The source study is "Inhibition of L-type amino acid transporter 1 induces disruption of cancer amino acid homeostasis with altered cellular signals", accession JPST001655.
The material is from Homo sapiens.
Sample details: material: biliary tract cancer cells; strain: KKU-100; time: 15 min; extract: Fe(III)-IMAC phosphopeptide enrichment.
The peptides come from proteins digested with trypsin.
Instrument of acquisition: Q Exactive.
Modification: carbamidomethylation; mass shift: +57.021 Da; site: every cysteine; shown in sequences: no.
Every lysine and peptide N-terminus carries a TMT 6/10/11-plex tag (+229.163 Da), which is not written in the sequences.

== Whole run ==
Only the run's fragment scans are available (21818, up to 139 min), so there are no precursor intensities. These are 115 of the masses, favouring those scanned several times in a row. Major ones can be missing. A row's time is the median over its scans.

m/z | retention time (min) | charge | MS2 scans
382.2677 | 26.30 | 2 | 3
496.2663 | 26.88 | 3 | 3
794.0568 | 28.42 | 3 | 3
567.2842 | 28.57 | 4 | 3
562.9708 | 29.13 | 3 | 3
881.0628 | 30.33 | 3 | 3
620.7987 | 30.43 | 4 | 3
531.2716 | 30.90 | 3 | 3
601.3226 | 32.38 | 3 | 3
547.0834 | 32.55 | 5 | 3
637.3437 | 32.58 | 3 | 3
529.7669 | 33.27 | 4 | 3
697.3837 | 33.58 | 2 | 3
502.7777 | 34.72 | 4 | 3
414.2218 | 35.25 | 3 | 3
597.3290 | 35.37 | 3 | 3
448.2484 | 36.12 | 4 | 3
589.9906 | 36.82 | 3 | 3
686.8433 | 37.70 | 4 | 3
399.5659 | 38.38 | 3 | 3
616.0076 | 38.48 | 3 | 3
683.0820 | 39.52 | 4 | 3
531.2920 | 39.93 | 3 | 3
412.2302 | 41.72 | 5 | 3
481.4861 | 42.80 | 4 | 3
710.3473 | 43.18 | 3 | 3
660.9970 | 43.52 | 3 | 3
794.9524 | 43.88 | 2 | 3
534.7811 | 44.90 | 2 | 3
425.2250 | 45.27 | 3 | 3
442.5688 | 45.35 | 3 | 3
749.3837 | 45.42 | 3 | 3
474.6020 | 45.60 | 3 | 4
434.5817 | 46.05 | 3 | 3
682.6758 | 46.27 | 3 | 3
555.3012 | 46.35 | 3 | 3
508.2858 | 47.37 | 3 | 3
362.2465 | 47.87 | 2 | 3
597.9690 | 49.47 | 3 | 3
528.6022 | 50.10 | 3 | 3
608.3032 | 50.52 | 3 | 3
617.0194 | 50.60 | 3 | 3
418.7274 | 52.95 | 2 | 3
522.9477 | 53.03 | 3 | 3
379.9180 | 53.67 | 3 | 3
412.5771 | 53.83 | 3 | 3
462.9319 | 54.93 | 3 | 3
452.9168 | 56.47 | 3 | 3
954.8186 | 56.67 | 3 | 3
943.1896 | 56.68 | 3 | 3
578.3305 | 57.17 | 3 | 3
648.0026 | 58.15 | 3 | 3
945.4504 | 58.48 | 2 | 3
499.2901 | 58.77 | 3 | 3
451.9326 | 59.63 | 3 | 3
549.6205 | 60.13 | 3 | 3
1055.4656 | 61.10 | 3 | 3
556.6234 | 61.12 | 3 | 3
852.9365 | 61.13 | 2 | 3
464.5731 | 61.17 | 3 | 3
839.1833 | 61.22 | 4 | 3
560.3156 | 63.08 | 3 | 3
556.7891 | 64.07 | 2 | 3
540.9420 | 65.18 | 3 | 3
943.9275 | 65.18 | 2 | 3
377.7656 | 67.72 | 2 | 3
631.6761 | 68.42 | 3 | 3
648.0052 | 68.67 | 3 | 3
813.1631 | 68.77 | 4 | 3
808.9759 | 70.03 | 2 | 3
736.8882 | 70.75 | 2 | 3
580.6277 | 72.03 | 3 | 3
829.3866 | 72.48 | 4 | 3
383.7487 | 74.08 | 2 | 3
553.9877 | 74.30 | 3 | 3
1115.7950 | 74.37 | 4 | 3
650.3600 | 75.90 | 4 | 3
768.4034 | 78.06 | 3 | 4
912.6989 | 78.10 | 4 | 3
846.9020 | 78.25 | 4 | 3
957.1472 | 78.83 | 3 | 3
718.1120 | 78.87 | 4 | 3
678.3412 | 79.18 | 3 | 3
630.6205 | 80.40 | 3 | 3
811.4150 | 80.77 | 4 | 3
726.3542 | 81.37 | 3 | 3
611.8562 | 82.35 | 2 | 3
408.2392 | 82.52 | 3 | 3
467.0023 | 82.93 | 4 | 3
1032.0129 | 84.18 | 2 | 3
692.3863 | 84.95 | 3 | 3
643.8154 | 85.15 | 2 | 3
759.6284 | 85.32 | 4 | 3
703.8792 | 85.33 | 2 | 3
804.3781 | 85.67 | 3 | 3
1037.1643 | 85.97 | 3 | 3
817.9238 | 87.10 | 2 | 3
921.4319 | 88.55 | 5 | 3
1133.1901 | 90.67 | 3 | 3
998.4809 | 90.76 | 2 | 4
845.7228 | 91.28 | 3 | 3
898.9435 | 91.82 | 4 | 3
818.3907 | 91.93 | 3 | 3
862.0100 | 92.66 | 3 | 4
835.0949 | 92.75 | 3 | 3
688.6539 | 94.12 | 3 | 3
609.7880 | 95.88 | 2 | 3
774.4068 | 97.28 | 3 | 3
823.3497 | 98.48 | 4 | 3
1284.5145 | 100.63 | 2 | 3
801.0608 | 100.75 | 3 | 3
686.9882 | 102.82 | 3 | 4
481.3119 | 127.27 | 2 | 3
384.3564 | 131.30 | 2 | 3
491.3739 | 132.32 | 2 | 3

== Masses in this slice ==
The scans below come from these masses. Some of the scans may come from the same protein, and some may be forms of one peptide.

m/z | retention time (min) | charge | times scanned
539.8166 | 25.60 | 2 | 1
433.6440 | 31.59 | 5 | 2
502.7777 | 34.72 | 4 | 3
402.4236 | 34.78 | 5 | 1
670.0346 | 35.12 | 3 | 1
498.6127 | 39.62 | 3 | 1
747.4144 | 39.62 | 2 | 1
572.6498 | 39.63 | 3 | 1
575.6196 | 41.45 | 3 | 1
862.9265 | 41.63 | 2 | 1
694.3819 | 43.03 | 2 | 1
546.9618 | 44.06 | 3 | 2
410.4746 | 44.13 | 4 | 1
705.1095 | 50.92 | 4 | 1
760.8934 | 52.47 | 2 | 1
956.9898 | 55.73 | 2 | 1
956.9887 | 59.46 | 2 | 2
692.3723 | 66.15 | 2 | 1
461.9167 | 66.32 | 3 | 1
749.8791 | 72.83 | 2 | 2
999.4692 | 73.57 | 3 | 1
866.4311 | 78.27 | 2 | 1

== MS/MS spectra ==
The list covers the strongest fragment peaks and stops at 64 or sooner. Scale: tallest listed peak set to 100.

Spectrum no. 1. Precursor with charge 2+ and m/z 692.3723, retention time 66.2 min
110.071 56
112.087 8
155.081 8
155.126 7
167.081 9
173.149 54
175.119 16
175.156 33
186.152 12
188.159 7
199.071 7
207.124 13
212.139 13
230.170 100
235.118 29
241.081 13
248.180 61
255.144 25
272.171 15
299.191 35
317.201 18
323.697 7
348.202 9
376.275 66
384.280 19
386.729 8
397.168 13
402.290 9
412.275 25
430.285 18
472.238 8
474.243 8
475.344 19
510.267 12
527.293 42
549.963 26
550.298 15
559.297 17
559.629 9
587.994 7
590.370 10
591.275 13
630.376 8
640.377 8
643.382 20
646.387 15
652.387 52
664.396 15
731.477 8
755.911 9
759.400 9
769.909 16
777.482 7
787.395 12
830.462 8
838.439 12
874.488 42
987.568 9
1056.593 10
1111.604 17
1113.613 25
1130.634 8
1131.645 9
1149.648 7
Leading candidate: S(ph)LPHLPGTPR 0.99
Annotated peaks: 175.119 y1, 272.171 y2, 527.293 y5, 640.377 y6, 874.488 y8, 987.568 y9, 397.168 b1, 255.144 y2-NH3, 510.267 y5-NH3, 412.275 b2-H3PO4, 646.387 b4-H3PO4, 643.382 prec-H3PO4++, 348.202 internal-LPH, 110.071 immonium H, 112.087 immonium R-NH3, 230.170 whole tag

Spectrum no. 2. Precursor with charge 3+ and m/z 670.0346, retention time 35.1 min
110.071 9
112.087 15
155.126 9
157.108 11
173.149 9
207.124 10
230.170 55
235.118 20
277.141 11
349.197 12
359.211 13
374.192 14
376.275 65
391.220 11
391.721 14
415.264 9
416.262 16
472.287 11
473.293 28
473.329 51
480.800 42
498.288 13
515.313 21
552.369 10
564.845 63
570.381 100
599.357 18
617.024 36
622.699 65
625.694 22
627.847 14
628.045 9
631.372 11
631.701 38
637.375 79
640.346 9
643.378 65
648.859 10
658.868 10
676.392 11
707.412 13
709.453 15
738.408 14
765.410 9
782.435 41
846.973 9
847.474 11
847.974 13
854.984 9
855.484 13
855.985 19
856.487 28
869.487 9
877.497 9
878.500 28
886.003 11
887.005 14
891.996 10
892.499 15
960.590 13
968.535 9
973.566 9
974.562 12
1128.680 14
Leading candidate: ERPTS(ph)PAPHRPPK 0.99
Annotated peaks: 376.275 y1, 473.329 y2, 570.381 y3, 960.590 y6, 480.800 y6++, 1128.680 y8, 564.845 y8++, 359.211 b1, 515.313 b2, 552.369 y3-H2O, 709.453 y4-NH3, 472.287 y6-NH3++, 599.357 y9-H3PO4++, 498.288 b2-NH3, 782.435 b5-H3PO4, 391.721 b5-H3PO4++, 637.375 prec-H3PO4+++, 207.124 internal-PH-CO, 235.118 internal-PH, 391.220 internal-PHR, 110.071 immonium H, 112.087 immonium R-NH3, 230.170 whole tag

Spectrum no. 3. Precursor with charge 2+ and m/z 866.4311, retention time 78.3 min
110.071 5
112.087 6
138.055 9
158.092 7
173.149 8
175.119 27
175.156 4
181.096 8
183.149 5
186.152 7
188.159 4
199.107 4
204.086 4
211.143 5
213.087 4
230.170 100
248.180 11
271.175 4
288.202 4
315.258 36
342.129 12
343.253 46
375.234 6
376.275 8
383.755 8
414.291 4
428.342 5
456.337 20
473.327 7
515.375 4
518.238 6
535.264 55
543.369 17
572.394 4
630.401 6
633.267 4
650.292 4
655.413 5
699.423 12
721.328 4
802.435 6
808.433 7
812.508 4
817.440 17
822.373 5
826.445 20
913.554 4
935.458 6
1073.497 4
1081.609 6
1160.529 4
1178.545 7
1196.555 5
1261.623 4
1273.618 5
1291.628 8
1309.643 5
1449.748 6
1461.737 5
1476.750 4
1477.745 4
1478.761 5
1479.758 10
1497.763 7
Leading candidate: LLSSS(ph)LTADCSLR 0.95
Annotated peaks: 175.119 y1, 288.202 y2, 375.234 y3, 535.264 y4, 650.292 y5, 721.328 y6, 822.373 y7, 935.458 y8, 343.253 b1, 456.337 b2, 543.369 b3, 630.401 b4, 158.092 y1-NH3, 271.175 y2-NH3, 518.238 y4-NH3, 633.267 y5-NH3, 1178.545 y11-H3PO4, 1291.628 y12-H3PO4, 699.423 b5-H3PO4, 812.508 b6-H3PO4, 913.554 b7-H3PO4, 315.258 a1, 428.342 a2, 515.375 a3, 817.440 prec-H3PO4++, 112.087 immonium R-NH3, 230.170 whole tag

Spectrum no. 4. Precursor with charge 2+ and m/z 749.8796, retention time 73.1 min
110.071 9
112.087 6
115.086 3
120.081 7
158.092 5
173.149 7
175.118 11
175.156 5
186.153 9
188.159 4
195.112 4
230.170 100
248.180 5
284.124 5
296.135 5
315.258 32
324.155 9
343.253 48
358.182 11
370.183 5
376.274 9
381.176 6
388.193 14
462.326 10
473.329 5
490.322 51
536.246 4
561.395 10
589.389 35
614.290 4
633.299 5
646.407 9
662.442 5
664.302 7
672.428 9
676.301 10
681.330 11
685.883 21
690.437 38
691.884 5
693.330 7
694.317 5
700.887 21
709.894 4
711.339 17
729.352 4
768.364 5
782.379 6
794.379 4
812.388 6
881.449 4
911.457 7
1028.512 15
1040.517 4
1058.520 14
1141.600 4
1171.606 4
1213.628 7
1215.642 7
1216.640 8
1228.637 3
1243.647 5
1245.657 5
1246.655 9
Leading candidate: LFVTPPEGSS(ph)R 0.50 or LFVTPPEGS(ph)SR 0.50
Too few site-determining ions to place the modification firmly.
Annotated peaks under the best match: 175.118 y1, 343.253 b1, 490.322 b2, 589.389 b3, 690.437 b4, 158.092 y1-NH3, 388.193 y4-H3PO4, 614.290 y6-H3PO4, 711.339 y7-H3PO4, 812.388 y8-H3PO4, 911.457 y9-H3PO4, 1058.520 y10-H3PO4, 672.428 b4-H2O, 315.258 a1, 462.326 a2, 561.395 a3, 662.442 a4, 700.887 prec-H3PO4++, 195.112 internal-PP, 284.124 internal-PEG, 324.155 internal-PPE, 381.176 internal-PPEG, 112.087 immonium R-NH3, 120.081 immonium F, 230.170 whole tag

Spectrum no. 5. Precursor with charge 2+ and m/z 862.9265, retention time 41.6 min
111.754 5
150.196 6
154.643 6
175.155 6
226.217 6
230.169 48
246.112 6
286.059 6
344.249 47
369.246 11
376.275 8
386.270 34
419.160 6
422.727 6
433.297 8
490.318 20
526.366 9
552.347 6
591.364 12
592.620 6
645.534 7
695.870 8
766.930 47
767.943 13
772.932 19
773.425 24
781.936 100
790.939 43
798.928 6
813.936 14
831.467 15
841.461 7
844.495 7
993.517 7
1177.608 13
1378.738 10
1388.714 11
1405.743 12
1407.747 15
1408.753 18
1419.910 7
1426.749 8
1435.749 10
Leading candidate: RPS(ph)SM(ox)YSTGGK 0.70 or RPSS(ph)M(ox)YSTGGK 0.30
Too few site-determining ions to place the modification firmly.
Annotated peaks under the best match: 376.275 y1, 433.297 y2, 490.318 y3, 591.364 y4, 841.461 y6, 386.270 b1, 552.347 b3-H3PO4, 813.936 prec-H3PO4++, 230.169 whole tag

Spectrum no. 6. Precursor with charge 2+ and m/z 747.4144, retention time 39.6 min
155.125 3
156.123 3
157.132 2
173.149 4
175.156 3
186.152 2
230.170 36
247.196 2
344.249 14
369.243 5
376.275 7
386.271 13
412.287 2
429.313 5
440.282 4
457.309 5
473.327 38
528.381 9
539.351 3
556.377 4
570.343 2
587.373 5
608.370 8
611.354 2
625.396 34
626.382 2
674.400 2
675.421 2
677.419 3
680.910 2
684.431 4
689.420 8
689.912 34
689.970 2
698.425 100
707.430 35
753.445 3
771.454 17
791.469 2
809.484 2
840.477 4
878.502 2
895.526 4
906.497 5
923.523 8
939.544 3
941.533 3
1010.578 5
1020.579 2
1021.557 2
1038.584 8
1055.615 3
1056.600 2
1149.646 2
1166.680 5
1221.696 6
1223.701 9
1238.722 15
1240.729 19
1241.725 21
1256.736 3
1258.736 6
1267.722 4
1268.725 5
Leading candidate: RAVS(ph)PSNPK 0.99
Annotated peaks: 376.275 y1, 473.327 y2, 587.373 y3, 674.400 y4, 771.454 y5, 386.271 b1, 457.309 b2, 556.377 b3, 570.343 y3-NH3, 753.445 y5-H2O, 840.477 y6-H3PO4, 939.544 y7-H3PO4, 1010.578 y8-H3PO4, 440.282 b2-NH3, 539.351 b3-NH3, 625.396 b4-H3PO4, 809.484 b6-H3PO4, 923.523 b7-H3PO4, 1020.579 b8-H3PO4, 429.313 a2, 528.381 a3, 698.425 prec-H3PO4++, 230.170 whole tag

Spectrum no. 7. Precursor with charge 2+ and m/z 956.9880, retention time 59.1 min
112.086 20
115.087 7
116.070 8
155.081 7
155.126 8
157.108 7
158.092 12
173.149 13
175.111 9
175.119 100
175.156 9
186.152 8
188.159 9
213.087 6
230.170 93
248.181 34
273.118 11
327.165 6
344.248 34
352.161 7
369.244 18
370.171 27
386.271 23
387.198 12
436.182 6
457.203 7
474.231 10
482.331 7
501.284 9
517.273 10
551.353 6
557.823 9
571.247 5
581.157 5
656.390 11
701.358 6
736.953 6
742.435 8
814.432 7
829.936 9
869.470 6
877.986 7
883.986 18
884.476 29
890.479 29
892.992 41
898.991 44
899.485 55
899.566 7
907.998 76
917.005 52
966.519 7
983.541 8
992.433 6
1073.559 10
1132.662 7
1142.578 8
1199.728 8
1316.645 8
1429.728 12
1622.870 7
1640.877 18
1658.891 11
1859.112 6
Leading candidate: RLSSS(ph)SATLLNSPDR 0.85 or RLSSSSAT(ph)LLNSPDR 0.05
Too few site-determining ions to place the modification firmly.
Annotated peaks under the best match: 175.119 y1, 387.198 y3, 474.231 y4, 701.358 y6, 1073.559 y10, 386.271 b1, 157.108 y1-H2O, 158.092 y1-NH3, 273.118 y2-NH3, 370.171 y3-NH3, 457.203 y4-NH3, 571.247 y5-NH3, 1142.578 y11-H3PO4, 1316.645 y13-H3PO4, 1429.728 y14-H3PO4, 482.331 b2-NH3, 656.390 b4-NH3, 742.435 b5-H3PO4, 501.284 b8-H3PO4++, 557.823 b9-H3PO4++, 1640.877 b14-H3PO4, 907.998 prec-H3PO4++, 112.086 immonium R-NH3, 230.170 whole tag

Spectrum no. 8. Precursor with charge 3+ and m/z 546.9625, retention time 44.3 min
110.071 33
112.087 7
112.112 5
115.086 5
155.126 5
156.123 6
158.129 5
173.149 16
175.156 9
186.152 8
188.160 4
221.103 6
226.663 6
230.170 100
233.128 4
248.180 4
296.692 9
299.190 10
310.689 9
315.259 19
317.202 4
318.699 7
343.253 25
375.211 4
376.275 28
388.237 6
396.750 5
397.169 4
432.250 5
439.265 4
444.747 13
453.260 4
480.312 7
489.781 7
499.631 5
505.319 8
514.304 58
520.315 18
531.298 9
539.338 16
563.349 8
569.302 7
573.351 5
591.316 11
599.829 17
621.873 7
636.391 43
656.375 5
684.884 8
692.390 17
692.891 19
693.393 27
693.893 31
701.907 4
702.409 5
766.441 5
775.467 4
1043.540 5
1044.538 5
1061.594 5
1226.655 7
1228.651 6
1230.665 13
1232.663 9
Leading candidate: IHT(ph)GERPYK 0.90 or LHT(ph)GERPYK 0.10
Leucine and isoleucine cannot be told apart here.
Annotated peaks under the best match: 376.275 y1, 539.338 y2, 636.391 y3, 318.699 y3++, 396.750 y4++, 489.781 y6++, 343.253 b1, 480.312 b2, 775.467 y4-NH3, 388.237 y4-NH3++, 1061.594 y7-H3PO4, 531.298 y7-H3PO4++, 599.829 y8-H3PO4++, 563.349 b3-H3PO4, 310.689 b4-H3PO4++, 375.211 b5-H3PO4++, 453.260 b6-H3PO4++, 315.259 a1, 514.304 prec-H3PO4+++, 110.071 immonium H, 112.087 immonium R-NH3, 230.170 whole tag

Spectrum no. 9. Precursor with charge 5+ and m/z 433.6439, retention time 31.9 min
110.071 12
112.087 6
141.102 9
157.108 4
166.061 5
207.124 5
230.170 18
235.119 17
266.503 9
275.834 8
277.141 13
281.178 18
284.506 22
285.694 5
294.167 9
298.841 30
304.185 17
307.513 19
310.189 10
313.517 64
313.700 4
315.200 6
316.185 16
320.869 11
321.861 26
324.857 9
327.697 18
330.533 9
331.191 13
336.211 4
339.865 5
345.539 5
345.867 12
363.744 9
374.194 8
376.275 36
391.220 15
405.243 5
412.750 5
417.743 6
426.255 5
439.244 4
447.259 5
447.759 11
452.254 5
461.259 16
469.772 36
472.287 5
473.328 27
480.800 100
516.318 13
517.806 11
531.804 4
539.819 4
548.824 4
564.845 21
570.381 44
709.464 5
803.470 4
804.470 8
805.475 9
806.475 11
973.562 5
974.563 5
Compared with scan 2, this peptide measures about 156.10 Da heavier. Recurring here: scan 2's y1, y2, y3, y6++ and y8++.
Leading candidate: RERPTS(ph)PAPHRPPK 0.80 or RERPT(ph)SPAPHRPPK 0.15
Too few site-determining ions to place the modification firmly.
Annotated peaks under the best match: 376.275 y1, 473.328 y2, 570.381 y3, 285.694 y3++, 363.744 y4++, 480.800 y6++, 320.869 y6+++, 516.318 y7++, 564.845 y8++, 336.211 b3++, 472.287 y6-NH3++, 327.697 b3-NH3++, 426.255 b5-H2O++, 469.772 b6-H3PO4++, 391.220 internal-PHR, 110.071 immonium H, 112.087 immonium R-NH3, 230.170 whole tag

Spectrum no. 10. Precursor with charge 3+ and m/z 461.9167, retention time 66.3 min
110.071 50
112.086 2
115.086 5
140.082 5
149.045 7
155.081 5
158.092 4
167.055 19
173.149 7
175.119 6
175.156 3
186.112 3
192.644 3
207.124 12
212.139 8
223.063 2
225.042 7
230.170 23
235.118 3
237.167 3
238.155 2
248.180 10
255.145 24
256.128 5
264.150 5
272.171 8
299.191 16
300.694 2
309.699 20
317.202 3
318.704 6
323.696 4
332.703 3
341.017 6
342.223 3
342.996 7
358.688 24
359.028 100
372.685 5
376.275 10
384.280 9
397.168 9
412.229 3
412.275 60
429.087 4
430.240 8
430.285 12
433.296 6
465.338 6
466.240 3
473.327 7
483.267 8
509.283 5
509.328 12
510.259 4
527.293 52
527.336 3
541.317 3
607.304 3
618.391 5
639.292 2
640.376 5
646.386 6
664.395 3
The same neutral mass as scan 1, at another charge and at about the same time. The peaks in common include that scan's b1, y1, y2, y5 and y6.
Leading candidate: S(ph)LPHLPGTPR 0.99
Annotated peaks: 175.119 y1, 272.171 y2, 430.240 y4, 527.293 y5, 264.150 y5++, 640.376 y6, 397.168 b1, 607.304 b3, 372.685 b4++, 158.092 y1-NH3, 255.145 y2-NH3, 412.229 y4-H2O, 509.283 y5-H2O, 412.275 b2-H3PO4, 509.328 b3-H3PO4, 646.386 b4-H3PO4, 323.696 b4-H3PO4++, 155.081 internal-PG, 207.124 internal-PH-CO, 235.118 internal-PH, 256.128 internal-PGT, 110.071 immonium H, 112.086 immonium R-NH3, 230.170 whole tag

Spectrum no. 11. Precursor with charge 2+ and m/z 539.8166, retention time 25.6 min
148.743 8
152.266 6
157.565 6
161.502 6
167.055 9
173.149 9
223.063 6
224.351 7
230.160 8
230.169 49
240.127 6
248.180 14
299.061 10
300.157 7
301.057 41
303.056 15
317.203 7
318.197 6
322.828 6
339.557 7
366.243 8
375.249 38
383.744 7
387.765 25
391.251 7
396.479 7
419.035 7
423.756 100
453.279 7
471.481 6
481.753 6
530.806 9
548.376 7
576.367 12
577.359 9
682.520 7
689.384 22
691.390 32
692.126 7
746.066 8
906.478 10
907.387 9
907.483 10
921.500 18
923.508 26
Leading candidate: not identified

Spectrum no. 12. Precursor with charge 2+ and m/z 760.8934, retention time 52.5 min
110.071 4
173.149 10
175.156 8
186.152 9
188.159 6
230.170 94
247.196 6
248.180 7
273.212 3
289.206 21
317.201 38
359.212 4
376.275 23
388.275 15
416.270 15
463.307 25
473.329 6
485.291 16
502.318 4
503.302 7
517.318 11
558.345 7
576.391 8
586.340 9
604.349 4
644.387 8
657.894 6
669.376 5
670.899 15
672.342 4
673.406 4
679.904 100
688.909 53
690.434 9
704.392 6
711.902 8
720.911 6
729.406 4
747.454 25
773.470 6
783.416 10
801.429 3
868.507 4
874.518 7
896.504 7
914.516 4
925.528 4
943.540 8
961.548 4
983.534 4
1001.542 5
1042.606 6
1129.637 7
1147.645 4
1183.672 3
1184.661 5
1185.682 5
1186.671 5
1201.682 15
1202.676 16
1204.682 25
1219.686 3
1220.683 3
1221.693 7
Leading candidate: SVST(ph)M(ox)NLSK 0.80 or SVS(ph)TM(ox)NLSK 0.20
Too few site-determining ions to place the modification firmly.
Annotated peaks under the best match: 376.275 y1, 463.307 y2, 576.391 y3, 690.434 y4, 317.201 b1, 416.270 b2, 503.302 b3, 673.406 y4-NH3, 773.470 y5-CH4SO, 485.291 b3-H2O, 586.340 b4-H3PO4, 289.206 a1, 388.275 a2, 711.902 prec-H3PO4++, 230.170 whole tag

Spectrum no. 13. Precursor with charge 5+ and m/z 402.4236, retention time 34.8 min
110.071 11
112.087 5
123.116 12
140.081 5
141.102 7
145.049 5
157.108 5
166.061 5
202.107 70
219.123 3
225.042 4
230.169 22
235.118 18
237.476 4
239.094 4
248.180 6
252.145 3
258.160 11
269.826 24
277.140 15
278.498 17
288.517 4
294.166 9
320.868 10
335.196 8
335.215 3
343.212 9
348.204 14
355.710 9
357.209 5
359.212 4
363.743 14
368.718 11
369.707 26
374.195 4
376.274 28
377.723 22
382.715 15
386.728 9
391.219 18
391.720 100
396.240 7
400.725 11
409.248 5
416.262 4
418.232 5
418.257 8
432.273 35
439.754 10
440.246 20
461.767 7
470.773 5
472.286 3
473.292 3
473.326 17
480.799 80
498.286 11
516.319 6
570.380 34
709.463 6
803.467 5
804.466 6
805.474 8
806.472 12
Same neutral mass as scan 2, at another charge and at about the same time. The peaks in common include that scan's b1, y1, y2, y3 and y6++.
Leading candidate: ERPTS(ph)PAPHRPPK 0.80 or ERPT(ph)SPAPHRPPK 0.15
Too few site-determining ions to place the modification firmly.
Annotated peaks under the best match: 376.274 y1, 473.326 y2, 570.380 y3, 363.743 y4++, 432.273 y5++, 288.517 y5+++, 480.799 y6++, 320.868 y6+++, 516.319 y7++, 359.212 b1, 258.160 b2++, 357.209 b4++, 472.286 y6-NH3++, 498.286 b2-NH3, 348.204 b4-H2O++, 391.720 b5-H3PO4++, 440.246 b6-H3PO4++, 235.118 internal-PH, 294.166 internal-HR, 391.219 internal-PHR, 110.071 immonium H, 112.087 immonium R-NH3, 230.169 whole tag

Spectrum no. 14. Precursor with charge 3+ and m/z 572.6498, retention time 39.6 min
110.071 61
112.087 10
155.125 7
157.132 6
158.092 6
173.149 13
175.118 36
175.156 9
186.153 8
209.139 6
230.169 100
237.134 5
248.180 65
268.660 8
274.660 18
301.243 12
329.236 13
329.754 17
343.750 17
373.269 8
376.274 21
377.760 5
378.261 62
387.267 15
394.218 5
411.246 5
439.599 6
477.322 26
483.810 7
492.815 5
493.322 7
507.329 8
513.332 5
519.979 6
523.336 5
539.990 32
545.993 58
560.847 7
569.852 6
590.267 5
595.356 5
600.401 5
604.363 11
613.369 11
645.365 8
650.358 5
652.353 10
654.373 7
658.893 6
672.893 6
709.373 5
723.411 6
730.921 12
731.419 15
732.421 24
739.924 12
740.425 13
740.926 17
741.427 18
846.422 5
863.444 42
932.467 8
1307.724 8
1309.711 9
Leading candidate: VKS(ph)PGGPGSHVR 0.99
Annotated peaks: 175.118 y1, 411.246 y3, 652.353 y6, 709.373 y7, 863.444 y9, 329.236 b1, 343.750 b2++, 158.092 y1-NH3, 394.218 y3-NH3, 846.422 y9-NH3, 932.467 y10-H3PO4, 645.365 y11-H3PO4++, 378.261 b3-H3PO4++, 483.810 b6-H3PO4++, 560.847 b8-H3PO4++, 604.363 b9-H3PO4++, 672.893 b10-H3PO4++, 301.243 a1, 539.990 prec-H3PO4+++, 110.071 immonium H, 112.087 immonium R-NH3, 230.169 whole tag

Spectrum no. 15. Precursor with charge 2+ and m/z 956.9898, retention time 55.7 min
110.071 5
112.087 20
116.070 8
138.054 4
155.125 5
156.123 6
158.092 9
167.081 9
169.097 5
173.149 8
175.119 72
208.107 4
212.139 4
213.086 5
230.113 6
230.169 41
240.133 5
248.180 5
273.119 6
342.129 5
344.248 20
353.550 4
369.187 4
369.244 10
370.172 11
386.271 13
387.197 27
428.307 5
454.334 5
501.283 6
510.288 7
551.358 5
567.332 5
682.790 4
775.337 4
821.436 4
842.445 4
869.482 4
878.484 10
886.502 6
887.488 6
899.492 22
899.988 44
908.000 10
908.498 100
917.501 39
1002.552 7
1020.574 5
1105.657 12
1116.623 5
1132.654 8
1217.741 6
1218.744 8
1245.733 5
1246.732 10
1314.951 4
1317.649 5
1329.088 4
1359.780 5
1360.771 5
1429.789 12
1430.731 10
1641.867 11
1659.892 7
The same precursor as scan 7, but 3 min earlier. A modification may sit on another residue here, which would move the fragments between the two sites. The peaks in common include that scan's b1, y1 and y3.
Leading candidate: RLSSSSATLLNS(ph)PDR 0.99
Annotated peaks: 175.119 y1, 387.197 y3, 386.271 b1, 510.288 b8++, 1132.654 b9, 1245.733 b10, 1359.780 b11, 158.092 y1-NH3, 273.119 y2-NH3, 369.187 y3-H2O, 370.172 y3-NH3, 501.283 b8-H2O++, 1217.741 a10, 908.000 prec-H3PO4++, 112.087 immonium R-NH3, 230.169 whole tag, 1218.744 a10 isotope

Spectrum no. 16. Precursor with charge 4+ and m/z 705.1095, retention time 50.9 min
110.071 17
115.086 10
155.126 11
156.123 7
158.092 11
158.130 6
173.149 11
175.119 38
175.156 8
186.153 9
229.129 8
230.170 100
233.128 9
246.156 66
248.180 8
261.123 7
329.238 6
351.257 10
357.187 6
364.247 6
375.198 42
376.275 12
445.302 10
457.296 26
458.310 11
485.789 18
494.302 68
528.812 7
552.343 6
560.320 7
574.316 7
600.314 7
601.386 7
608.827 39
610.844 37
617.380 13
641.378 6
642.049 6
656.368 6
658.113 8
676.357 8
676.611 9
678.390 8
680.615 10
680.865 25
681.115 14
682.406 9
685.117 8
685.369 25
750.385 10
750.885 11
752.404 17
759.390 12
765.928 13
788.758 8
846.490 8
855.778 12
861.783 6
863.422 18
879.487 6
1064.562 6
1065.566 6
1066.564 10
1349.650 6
Leading candidate: KREDCS(ph)PADKPYIDEAR 0.99
Annotated peaks: 175.119 y1, 246.156 y2, 375.198 y3, 863.422 y7, 610.844 y8++, 752.404 y11++, 494.302 b4++, 574.316 b5++, 158.092 y1-NH3, 229.129 y2-NH3, 357.187 y3-H2O, 485.789 b4-NH3++, 608.827 b6-H3PO4++, 750.385 b9-H3PO4++, 680.615 prec-H3PO4++++, 233.128 internal-PY-CO, 261.123 internal-PY, 641.378 internal-PADK, 230.170 whole tag, 680.865 prec-H3PO4++++ isotope, 681.115 prec-H3PO4++++ 2nd isotope, 750.885 b9-H3PO4++ isotope

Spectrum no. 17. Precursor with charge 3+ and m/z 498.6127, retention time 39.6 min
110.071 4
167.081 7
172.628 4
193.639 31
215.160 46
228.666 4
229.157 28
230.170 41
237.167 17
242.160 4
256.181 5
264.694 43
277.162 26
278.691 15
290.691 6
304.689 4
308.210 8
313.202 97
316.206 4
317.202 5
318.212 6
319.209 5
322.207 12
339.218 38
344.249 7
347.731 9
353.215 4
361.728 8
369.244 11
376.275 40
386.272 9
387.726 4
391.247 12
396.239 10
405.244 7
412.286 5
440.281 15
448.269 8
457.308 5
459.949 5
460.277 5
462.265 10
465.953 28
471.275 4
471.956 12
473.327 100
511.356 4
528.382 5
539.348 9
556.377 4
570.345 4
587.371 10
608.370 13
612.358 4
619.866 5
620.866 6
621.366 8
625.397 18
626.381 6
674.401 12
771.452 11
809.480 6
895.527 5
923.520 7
The same neutral mass as scan 6, in a different charge state and at about the same time. Shared peaks include that scan's b1, b2, b3, y1, y2, y3, y4 and y5.
Leading candidate: RAVS(ph)PSNPK 0.99
Annotated peaks: 376.275 y1, 473.327 y2, 237.167 y2++, 587.371 y3, 674.401 y4, 771.452 y5, 386.272 b1, 193.639 b1++, 457.308 b2, 229.157 b2++, 556.377 b3, 278.691 b3++, 570.345 y3-NH3, 440.281 b2-NH3, 539.348 b3-NH3, 625.397 b4-H3PO4, 313.202 b4-H3PO4++, 361.728 b5-H3PO4++, 809.480 b6-H3PO4, 405.244 b6-H3PO4++, 923.520 b7-H3PO4, 462.265 b7-H3PO4++, 528.382 a3, 465.953 prec-H3PO4+++, 230.170 whole tag

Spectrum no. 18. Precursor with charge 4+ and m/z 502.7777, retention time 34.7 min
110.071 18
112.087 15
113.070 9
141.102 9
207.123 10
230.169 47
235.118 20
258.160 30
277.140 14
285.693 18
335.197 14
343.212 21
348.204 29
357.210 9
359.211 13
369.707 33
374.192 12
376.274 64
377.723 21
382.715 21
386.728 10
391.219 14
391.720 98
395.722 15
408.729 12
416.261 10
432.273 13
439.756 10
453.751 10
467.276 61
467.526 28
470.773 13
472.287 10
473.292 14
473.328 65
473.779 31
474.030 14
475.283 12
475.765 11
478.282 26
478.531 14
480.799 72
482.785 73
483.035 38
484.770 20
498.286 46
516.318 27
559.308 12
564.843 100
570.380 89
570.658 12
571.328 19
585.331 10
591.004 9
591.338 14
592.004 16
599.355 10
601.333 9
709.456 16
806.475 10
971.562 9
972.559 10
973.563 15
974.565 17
Same neutral mass as scan 2, in a different charge state and at about the same time. Shared peaks include that scan's b1, y1, y2, y3, y6++ and y8++.
Leading candidate: ERPTS(ph)PAPHRPPK 0.98
Annotated peaks: 376.274 y1, 473.328 y2, 570.380 y3, 285.693 y3++, 432.273 y5++, 480.799 y6++, 516.318 y7++, 564.843 y8++, 359.211 b1, 258.160 b2++, 357.210 b4++, 709.456 y4-NH3, 472.287 y6-NH3++, 599.355 y9-H3PO4++, 498.286 b2-NH3, 348.204 b4-H2O++, 391.720 b5-H3PO4++, 475.765 b7-H3PO4++, 478.282 prec-H3PO4++++, 207.123 internal-PH-CO, 235.118 internal-PH, 391.219 internal-PHR, 559.308 internal-PAPHR, 110.071 immonium H, 112.087 immonium R-NH3, 230.169 whole tag, 478.531 prec-H3PO4++++ isotope

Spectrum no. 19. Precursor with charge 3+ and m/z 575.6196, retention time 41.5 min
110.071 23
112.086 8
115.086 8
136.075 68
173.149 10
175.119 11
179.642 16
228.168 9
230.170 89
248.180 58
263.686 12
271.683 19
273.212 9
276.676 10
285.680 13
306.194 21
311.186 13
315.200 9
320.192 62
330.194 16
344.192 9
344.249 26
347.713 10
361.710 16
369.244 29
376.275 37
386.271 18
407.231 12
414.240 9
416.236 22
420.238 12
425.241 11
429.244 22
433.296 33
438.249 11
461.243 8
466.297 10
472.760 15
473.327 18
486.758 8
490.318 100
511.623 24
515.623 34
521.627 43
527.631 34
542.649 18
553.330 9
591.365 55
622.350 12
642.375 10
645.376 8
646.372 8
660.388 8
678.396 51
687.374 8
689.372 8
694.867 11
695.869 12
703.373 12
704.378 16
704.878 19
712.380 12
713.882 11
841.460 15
Leading candidate: RPSS(ph)M(ox)YSTGGK 0.80 or RPS(ph)SM(ox)YSTGGK 0.20
Too few site-determining ions to place the modification firmly.
Annotated peaks under the best match: 376.275 y1, 433.296 y2, 490.318 y3, 591.365 y4, 678.396 y5, 841.460 y6, 386.271 b1, 285.680 b3++, 660.388 y5-H2O, 466.297 b2-NH3, 553.330 b3-NH3, 276.676 b3-H2O++, 320.192 b4-H3PO4++, 112.086 immonium R-NH3, 136.075 immonium Y, 230.170 whole tag

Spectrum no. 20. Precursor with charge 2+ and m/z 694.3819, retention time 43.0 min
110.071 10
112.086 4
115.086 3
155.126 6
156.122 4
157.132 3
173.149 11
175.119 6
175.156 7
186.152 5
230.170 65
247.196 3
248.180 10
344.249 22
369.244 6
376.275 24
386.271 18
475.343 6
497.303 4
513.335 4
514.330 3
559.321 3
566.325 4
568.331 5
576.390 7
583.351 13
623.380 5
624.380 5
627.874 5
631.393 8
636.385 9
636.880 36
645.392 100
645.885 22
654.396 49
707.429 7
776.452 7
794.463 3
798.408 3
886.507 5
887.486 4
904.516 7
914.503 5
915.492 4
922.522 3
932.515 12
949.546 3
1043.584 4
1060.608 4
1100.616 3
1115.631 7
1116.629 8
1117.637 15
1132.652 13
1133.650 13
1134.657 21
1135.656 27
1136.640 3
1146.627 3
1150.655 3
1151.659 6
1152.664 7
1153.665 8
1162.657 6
Leading candidate: RQS(ph)MTVK 0.99
Annotated peaks: 376.275 y1, 475.343 y2, 576.390 y3, 707.429 y4, 386.271 b1, 514.330 b2, 776.452 y5-H3PO4, 904.516 y6-H3PO4, 497.303 b2-NH3, 583.351 b3-H3PO4, 914.503 b6-H3PO4, 645.392 prec-H3PO4++, 112.086 immonium R-NH3, 230.170 whole tag

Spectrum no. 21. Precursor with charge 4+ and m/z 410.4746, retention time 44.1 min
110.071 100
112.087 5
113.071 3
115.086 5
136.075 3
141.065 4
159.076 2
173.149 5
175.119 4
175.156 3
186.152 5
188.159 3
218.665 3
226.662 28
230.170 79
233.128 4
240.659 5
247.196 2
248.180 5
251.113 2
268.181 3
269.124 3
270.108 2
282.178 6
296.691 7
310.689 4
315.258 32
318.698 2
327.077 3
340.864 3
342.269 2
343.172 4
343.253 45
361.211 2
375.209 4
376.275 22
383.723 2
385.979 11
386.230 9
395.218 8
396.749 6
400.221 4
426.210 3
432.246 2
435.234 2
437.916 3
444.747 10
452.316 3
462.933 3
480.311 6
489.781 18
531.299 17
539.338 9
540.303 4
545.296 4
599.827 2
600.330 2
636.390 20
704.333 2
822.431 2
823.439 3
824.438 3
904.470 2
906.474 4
The same neutral mass as scan 8, at another charge and at about the same time. The peaks in common include that scan's b1, b2, y1, y2, y3, y3++, y4++ and y6++.
Leading candidate: IHT(ph)GERPYK 0.90 or LHT(ph)GERPYK 0.10
Leucine and isoleucine cannot be told apart here.
Annotated peaks under the best match: 376.275 y1, 539.338 y2, 636.390 y3, 318.698 y3++, 396.749 y4++, 489.781 y6++, 343.253 b1, 480.311 b2, 240.659 b2++, 531.299 y7-H3PO4++, 599.827 y8-H3PO4++, 282.178 b3-H3PO4++, 310.689 b4-H3PO4++, 375.209 b5-H3PO4++, 315.258 a1, 452.316 a2, 385.979 prec-H3PO4++++, 343.172 internal-GER, 110.071 immonium H, 112.087 immonium R-NH3, 136.075 immonium Y, 230.170 whole tag, 386.230 prec-H3PO4++++ isotope, 600.330 y8-H3PO4++ isotope

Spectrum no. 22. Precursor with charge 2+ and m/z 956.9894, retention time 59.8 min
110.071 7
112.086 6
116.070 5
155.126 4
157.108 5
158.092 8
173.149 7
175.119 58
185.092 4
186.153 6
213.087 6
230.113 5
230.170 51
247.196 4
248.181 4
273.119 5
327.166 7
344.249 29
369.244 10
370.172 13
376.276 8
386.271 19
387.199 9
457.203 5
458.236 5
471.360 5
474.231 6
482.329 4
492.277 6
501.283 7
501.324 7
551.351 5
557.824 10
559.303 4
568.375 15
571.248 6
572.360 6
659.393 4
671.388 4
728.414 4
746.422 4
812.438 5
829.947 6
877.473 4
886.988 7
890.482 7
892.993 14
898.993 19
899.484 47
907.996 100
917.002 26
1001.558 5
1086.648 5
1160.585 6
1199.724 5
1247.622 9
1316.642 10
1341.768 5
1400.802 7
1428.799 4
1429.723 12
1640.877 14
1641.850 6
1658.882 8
The same precursor as scan 15, but 4 min later. A modification may sit on another residue here, which would move the fragments between the two sites. Shared peaks include scan 15's b1, y1 and y3.
Leading candidate: RLS(ph)SSSATLLNSPDR 0.95
Annotated peaks: 175.119 y1, 387.199 y3, 474.231 y4, 1160.585 y11, 1247.622 y12, 386.271 b1, 157.108 y1-H2O, 158.092 y1-NH3, 273.119 y2-NH3, 370.172 y3-NH3, 457.203 y4-NH3, 571.248 y5-NH3, 1316.642 y13-H3PO4, 1429.723 y14-H3PO4, 482.329 b2-NH3, 568.375 b3-H3PO4, 1001.558 b8-H3PO4, 501.283 b8-H3PO4++, 557.824 b9-H3PO4++, 1341.768 b11-H3PO4, 671.388 b11-H3PO4++, 1428.799 b12-H3PO4, 1640.877 b14-H3PO4, 471.360 a2, 907.996 prec-H3PO4++, 185.092 internal-SP, 213.087 internal-PD, 112.086 immonium R-NH3, 230.170 whole tag

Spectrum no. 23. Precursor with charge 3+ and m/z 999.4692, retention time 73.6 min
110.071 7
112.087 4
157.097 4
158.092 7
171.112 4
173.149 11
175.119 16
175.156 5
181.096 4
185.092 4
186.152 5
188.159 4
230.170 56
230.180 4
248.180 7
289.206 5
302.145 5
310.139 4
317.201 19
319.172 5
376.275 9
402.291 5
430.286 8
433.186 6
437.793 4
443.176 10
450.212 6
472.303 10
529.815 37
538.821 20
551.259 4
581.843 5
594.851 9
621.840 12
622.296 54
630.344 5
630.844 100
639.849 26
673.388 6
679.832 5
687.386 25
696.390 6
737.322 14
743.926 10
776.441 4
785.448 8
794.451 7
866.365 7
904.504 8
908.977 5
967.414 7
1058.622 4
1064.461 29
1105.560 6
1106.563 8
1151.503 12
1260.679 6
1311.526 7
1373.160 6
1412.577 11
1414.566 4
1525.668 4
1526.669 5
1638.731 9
Leading candidate: SLSKS(ph)DSDLLTCSPTEDATMGSR 0.80 or SLS(ph)KSDSDLLTCSPTEDATMGSR 0.10 or SLSKSDS(ph)DLLTCSPTEDATMGSR 0.10
Too few site-determining ions to place the modification firmly.
Annotated peaks under the best match: 175.119 y1, 319.172 y3, 450.212 y4, 551.259 y5, 622.296 y6, 737.322 y7, 866.365 y8, 967.414 y9, 1064.461 y10, 1151.503 y11, 1311.526 y12, 1412.577 y13, 1525.668 y14, 1638.731 y15, 317.201 b1, 430.286 b2, 437.793 b4++, 679.832 b8++, 158.092 y1-NH3, 302.145 y3-NH3, 433.186 y4-NH3, 472.303 b5-H3PO4++, 1058.622 b6-H3PO4, 529.815 b6-H3PO4++, 1260.679 b8-H3PO4, 630.844 b8-H3PO4++, 687.386 b9-H3PO4++, 743.926 b10-H3PO4++, 794.451 b11-H3PO4++, 289.206 a1, 402.291 a2, 157.097 internal-SP-CO, 185.092 internal-SP, 443.176 internal-PTED, 112.087 immonium R-NH3, 230.170 whole tag, 1526.669 y14 isotope

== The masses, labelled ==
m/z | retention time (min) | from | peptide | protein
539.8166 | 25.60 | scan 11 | no label | -
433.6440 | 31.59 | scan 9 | RERPTS(ph)PAPHRPPK (site uncertain) | SIRT6
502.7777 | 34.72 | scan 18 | ERPTS(ph)PAPHRPPK | SIRT6
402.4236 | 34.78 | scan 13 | ERPTS(ph)PAPHRPPK (site uncertain) | SIRT6
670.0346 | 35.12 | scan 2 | ERPTS(ph)PAPHRPPK | SIRT6
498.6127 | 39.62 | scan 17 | RAVS(ph)PSNPK | MAP7
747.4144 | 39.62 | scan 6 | RAVS(ph)PSNPK | MAP7
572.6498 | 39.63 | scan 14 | VKS(ph)PGGPGSHVR | TRIM3
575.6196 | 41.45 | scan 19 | RPSS(ph)M(ox)YSTGGK (site uncertain) | TRIM3
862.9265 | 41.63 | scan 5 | RPS(ph)SM(ox)YSTGGK (site uncertain) | TRIM3
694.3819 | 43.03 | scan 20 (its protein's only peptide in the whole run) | RQS(ph)MTVK | BCR (rests on one peptide)
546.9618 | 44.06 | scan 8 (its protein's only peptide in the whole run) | IHT(ph)GERPYK | ZKSCAN8 (or a close relative) (rests on one peptide)
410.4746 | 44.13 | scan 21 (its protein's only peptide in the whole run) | IHT(ph)GERPYK | ZKSCAN8 (or a close relative) (rests on one peptide)
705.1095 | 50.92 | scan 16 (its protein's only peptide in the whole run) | KREDCS(ph)PADKPYIDEAR | CMBL (rests on one peptide)
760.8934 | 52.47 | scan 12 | SVST(ph)M(ox)NLSK (site uncertain) | MAP7
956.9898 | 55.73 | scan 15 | RLSSSSATLLNS(ph)PDR | MAP7
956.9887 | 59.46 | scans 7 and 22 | RLS(ph)SSSATLLNSPDR | MAP7
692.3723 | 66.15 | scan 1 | S(ph)LPHLPGTPR | MAP7
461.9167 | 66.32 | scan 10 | S(ph)LPHLPGTPR | MAP7
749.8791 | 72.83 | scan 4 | LFVTPPEGSS(ph)R (site uncertain) | MAP7
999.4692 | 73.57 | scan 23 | SLSKS(ph)DSDLLTCSPTEDATMGSR (site uncertain) | ANKS1A
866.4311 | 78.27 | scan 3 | LLSSS(ph)LTADCSLR | NAA30

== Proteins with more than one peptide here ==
- Scans 1, 4, 6, 7, 10, 12, 15, 17 and 22: 5 peptides of Ensconsin (MAP7, Q14244). These scans cover residues 181-189, 198-212, 274-284, 312-320 and 335-344 of its 749 residues.
- Scans 2, 9, 13 and 18: 2 peptides of NAD-dependent protein deacylase sirtuin-6 (SIRT6, Q8N6T7). These scans cover residues 333-346 of its 355 residues.
- Scans 5, 14 and 19: 2 peptides of Tripartite motif-containing protein 3 (TRIM3, O75382). These scans cover residues 435-446 and 452-462 of its 744 residues.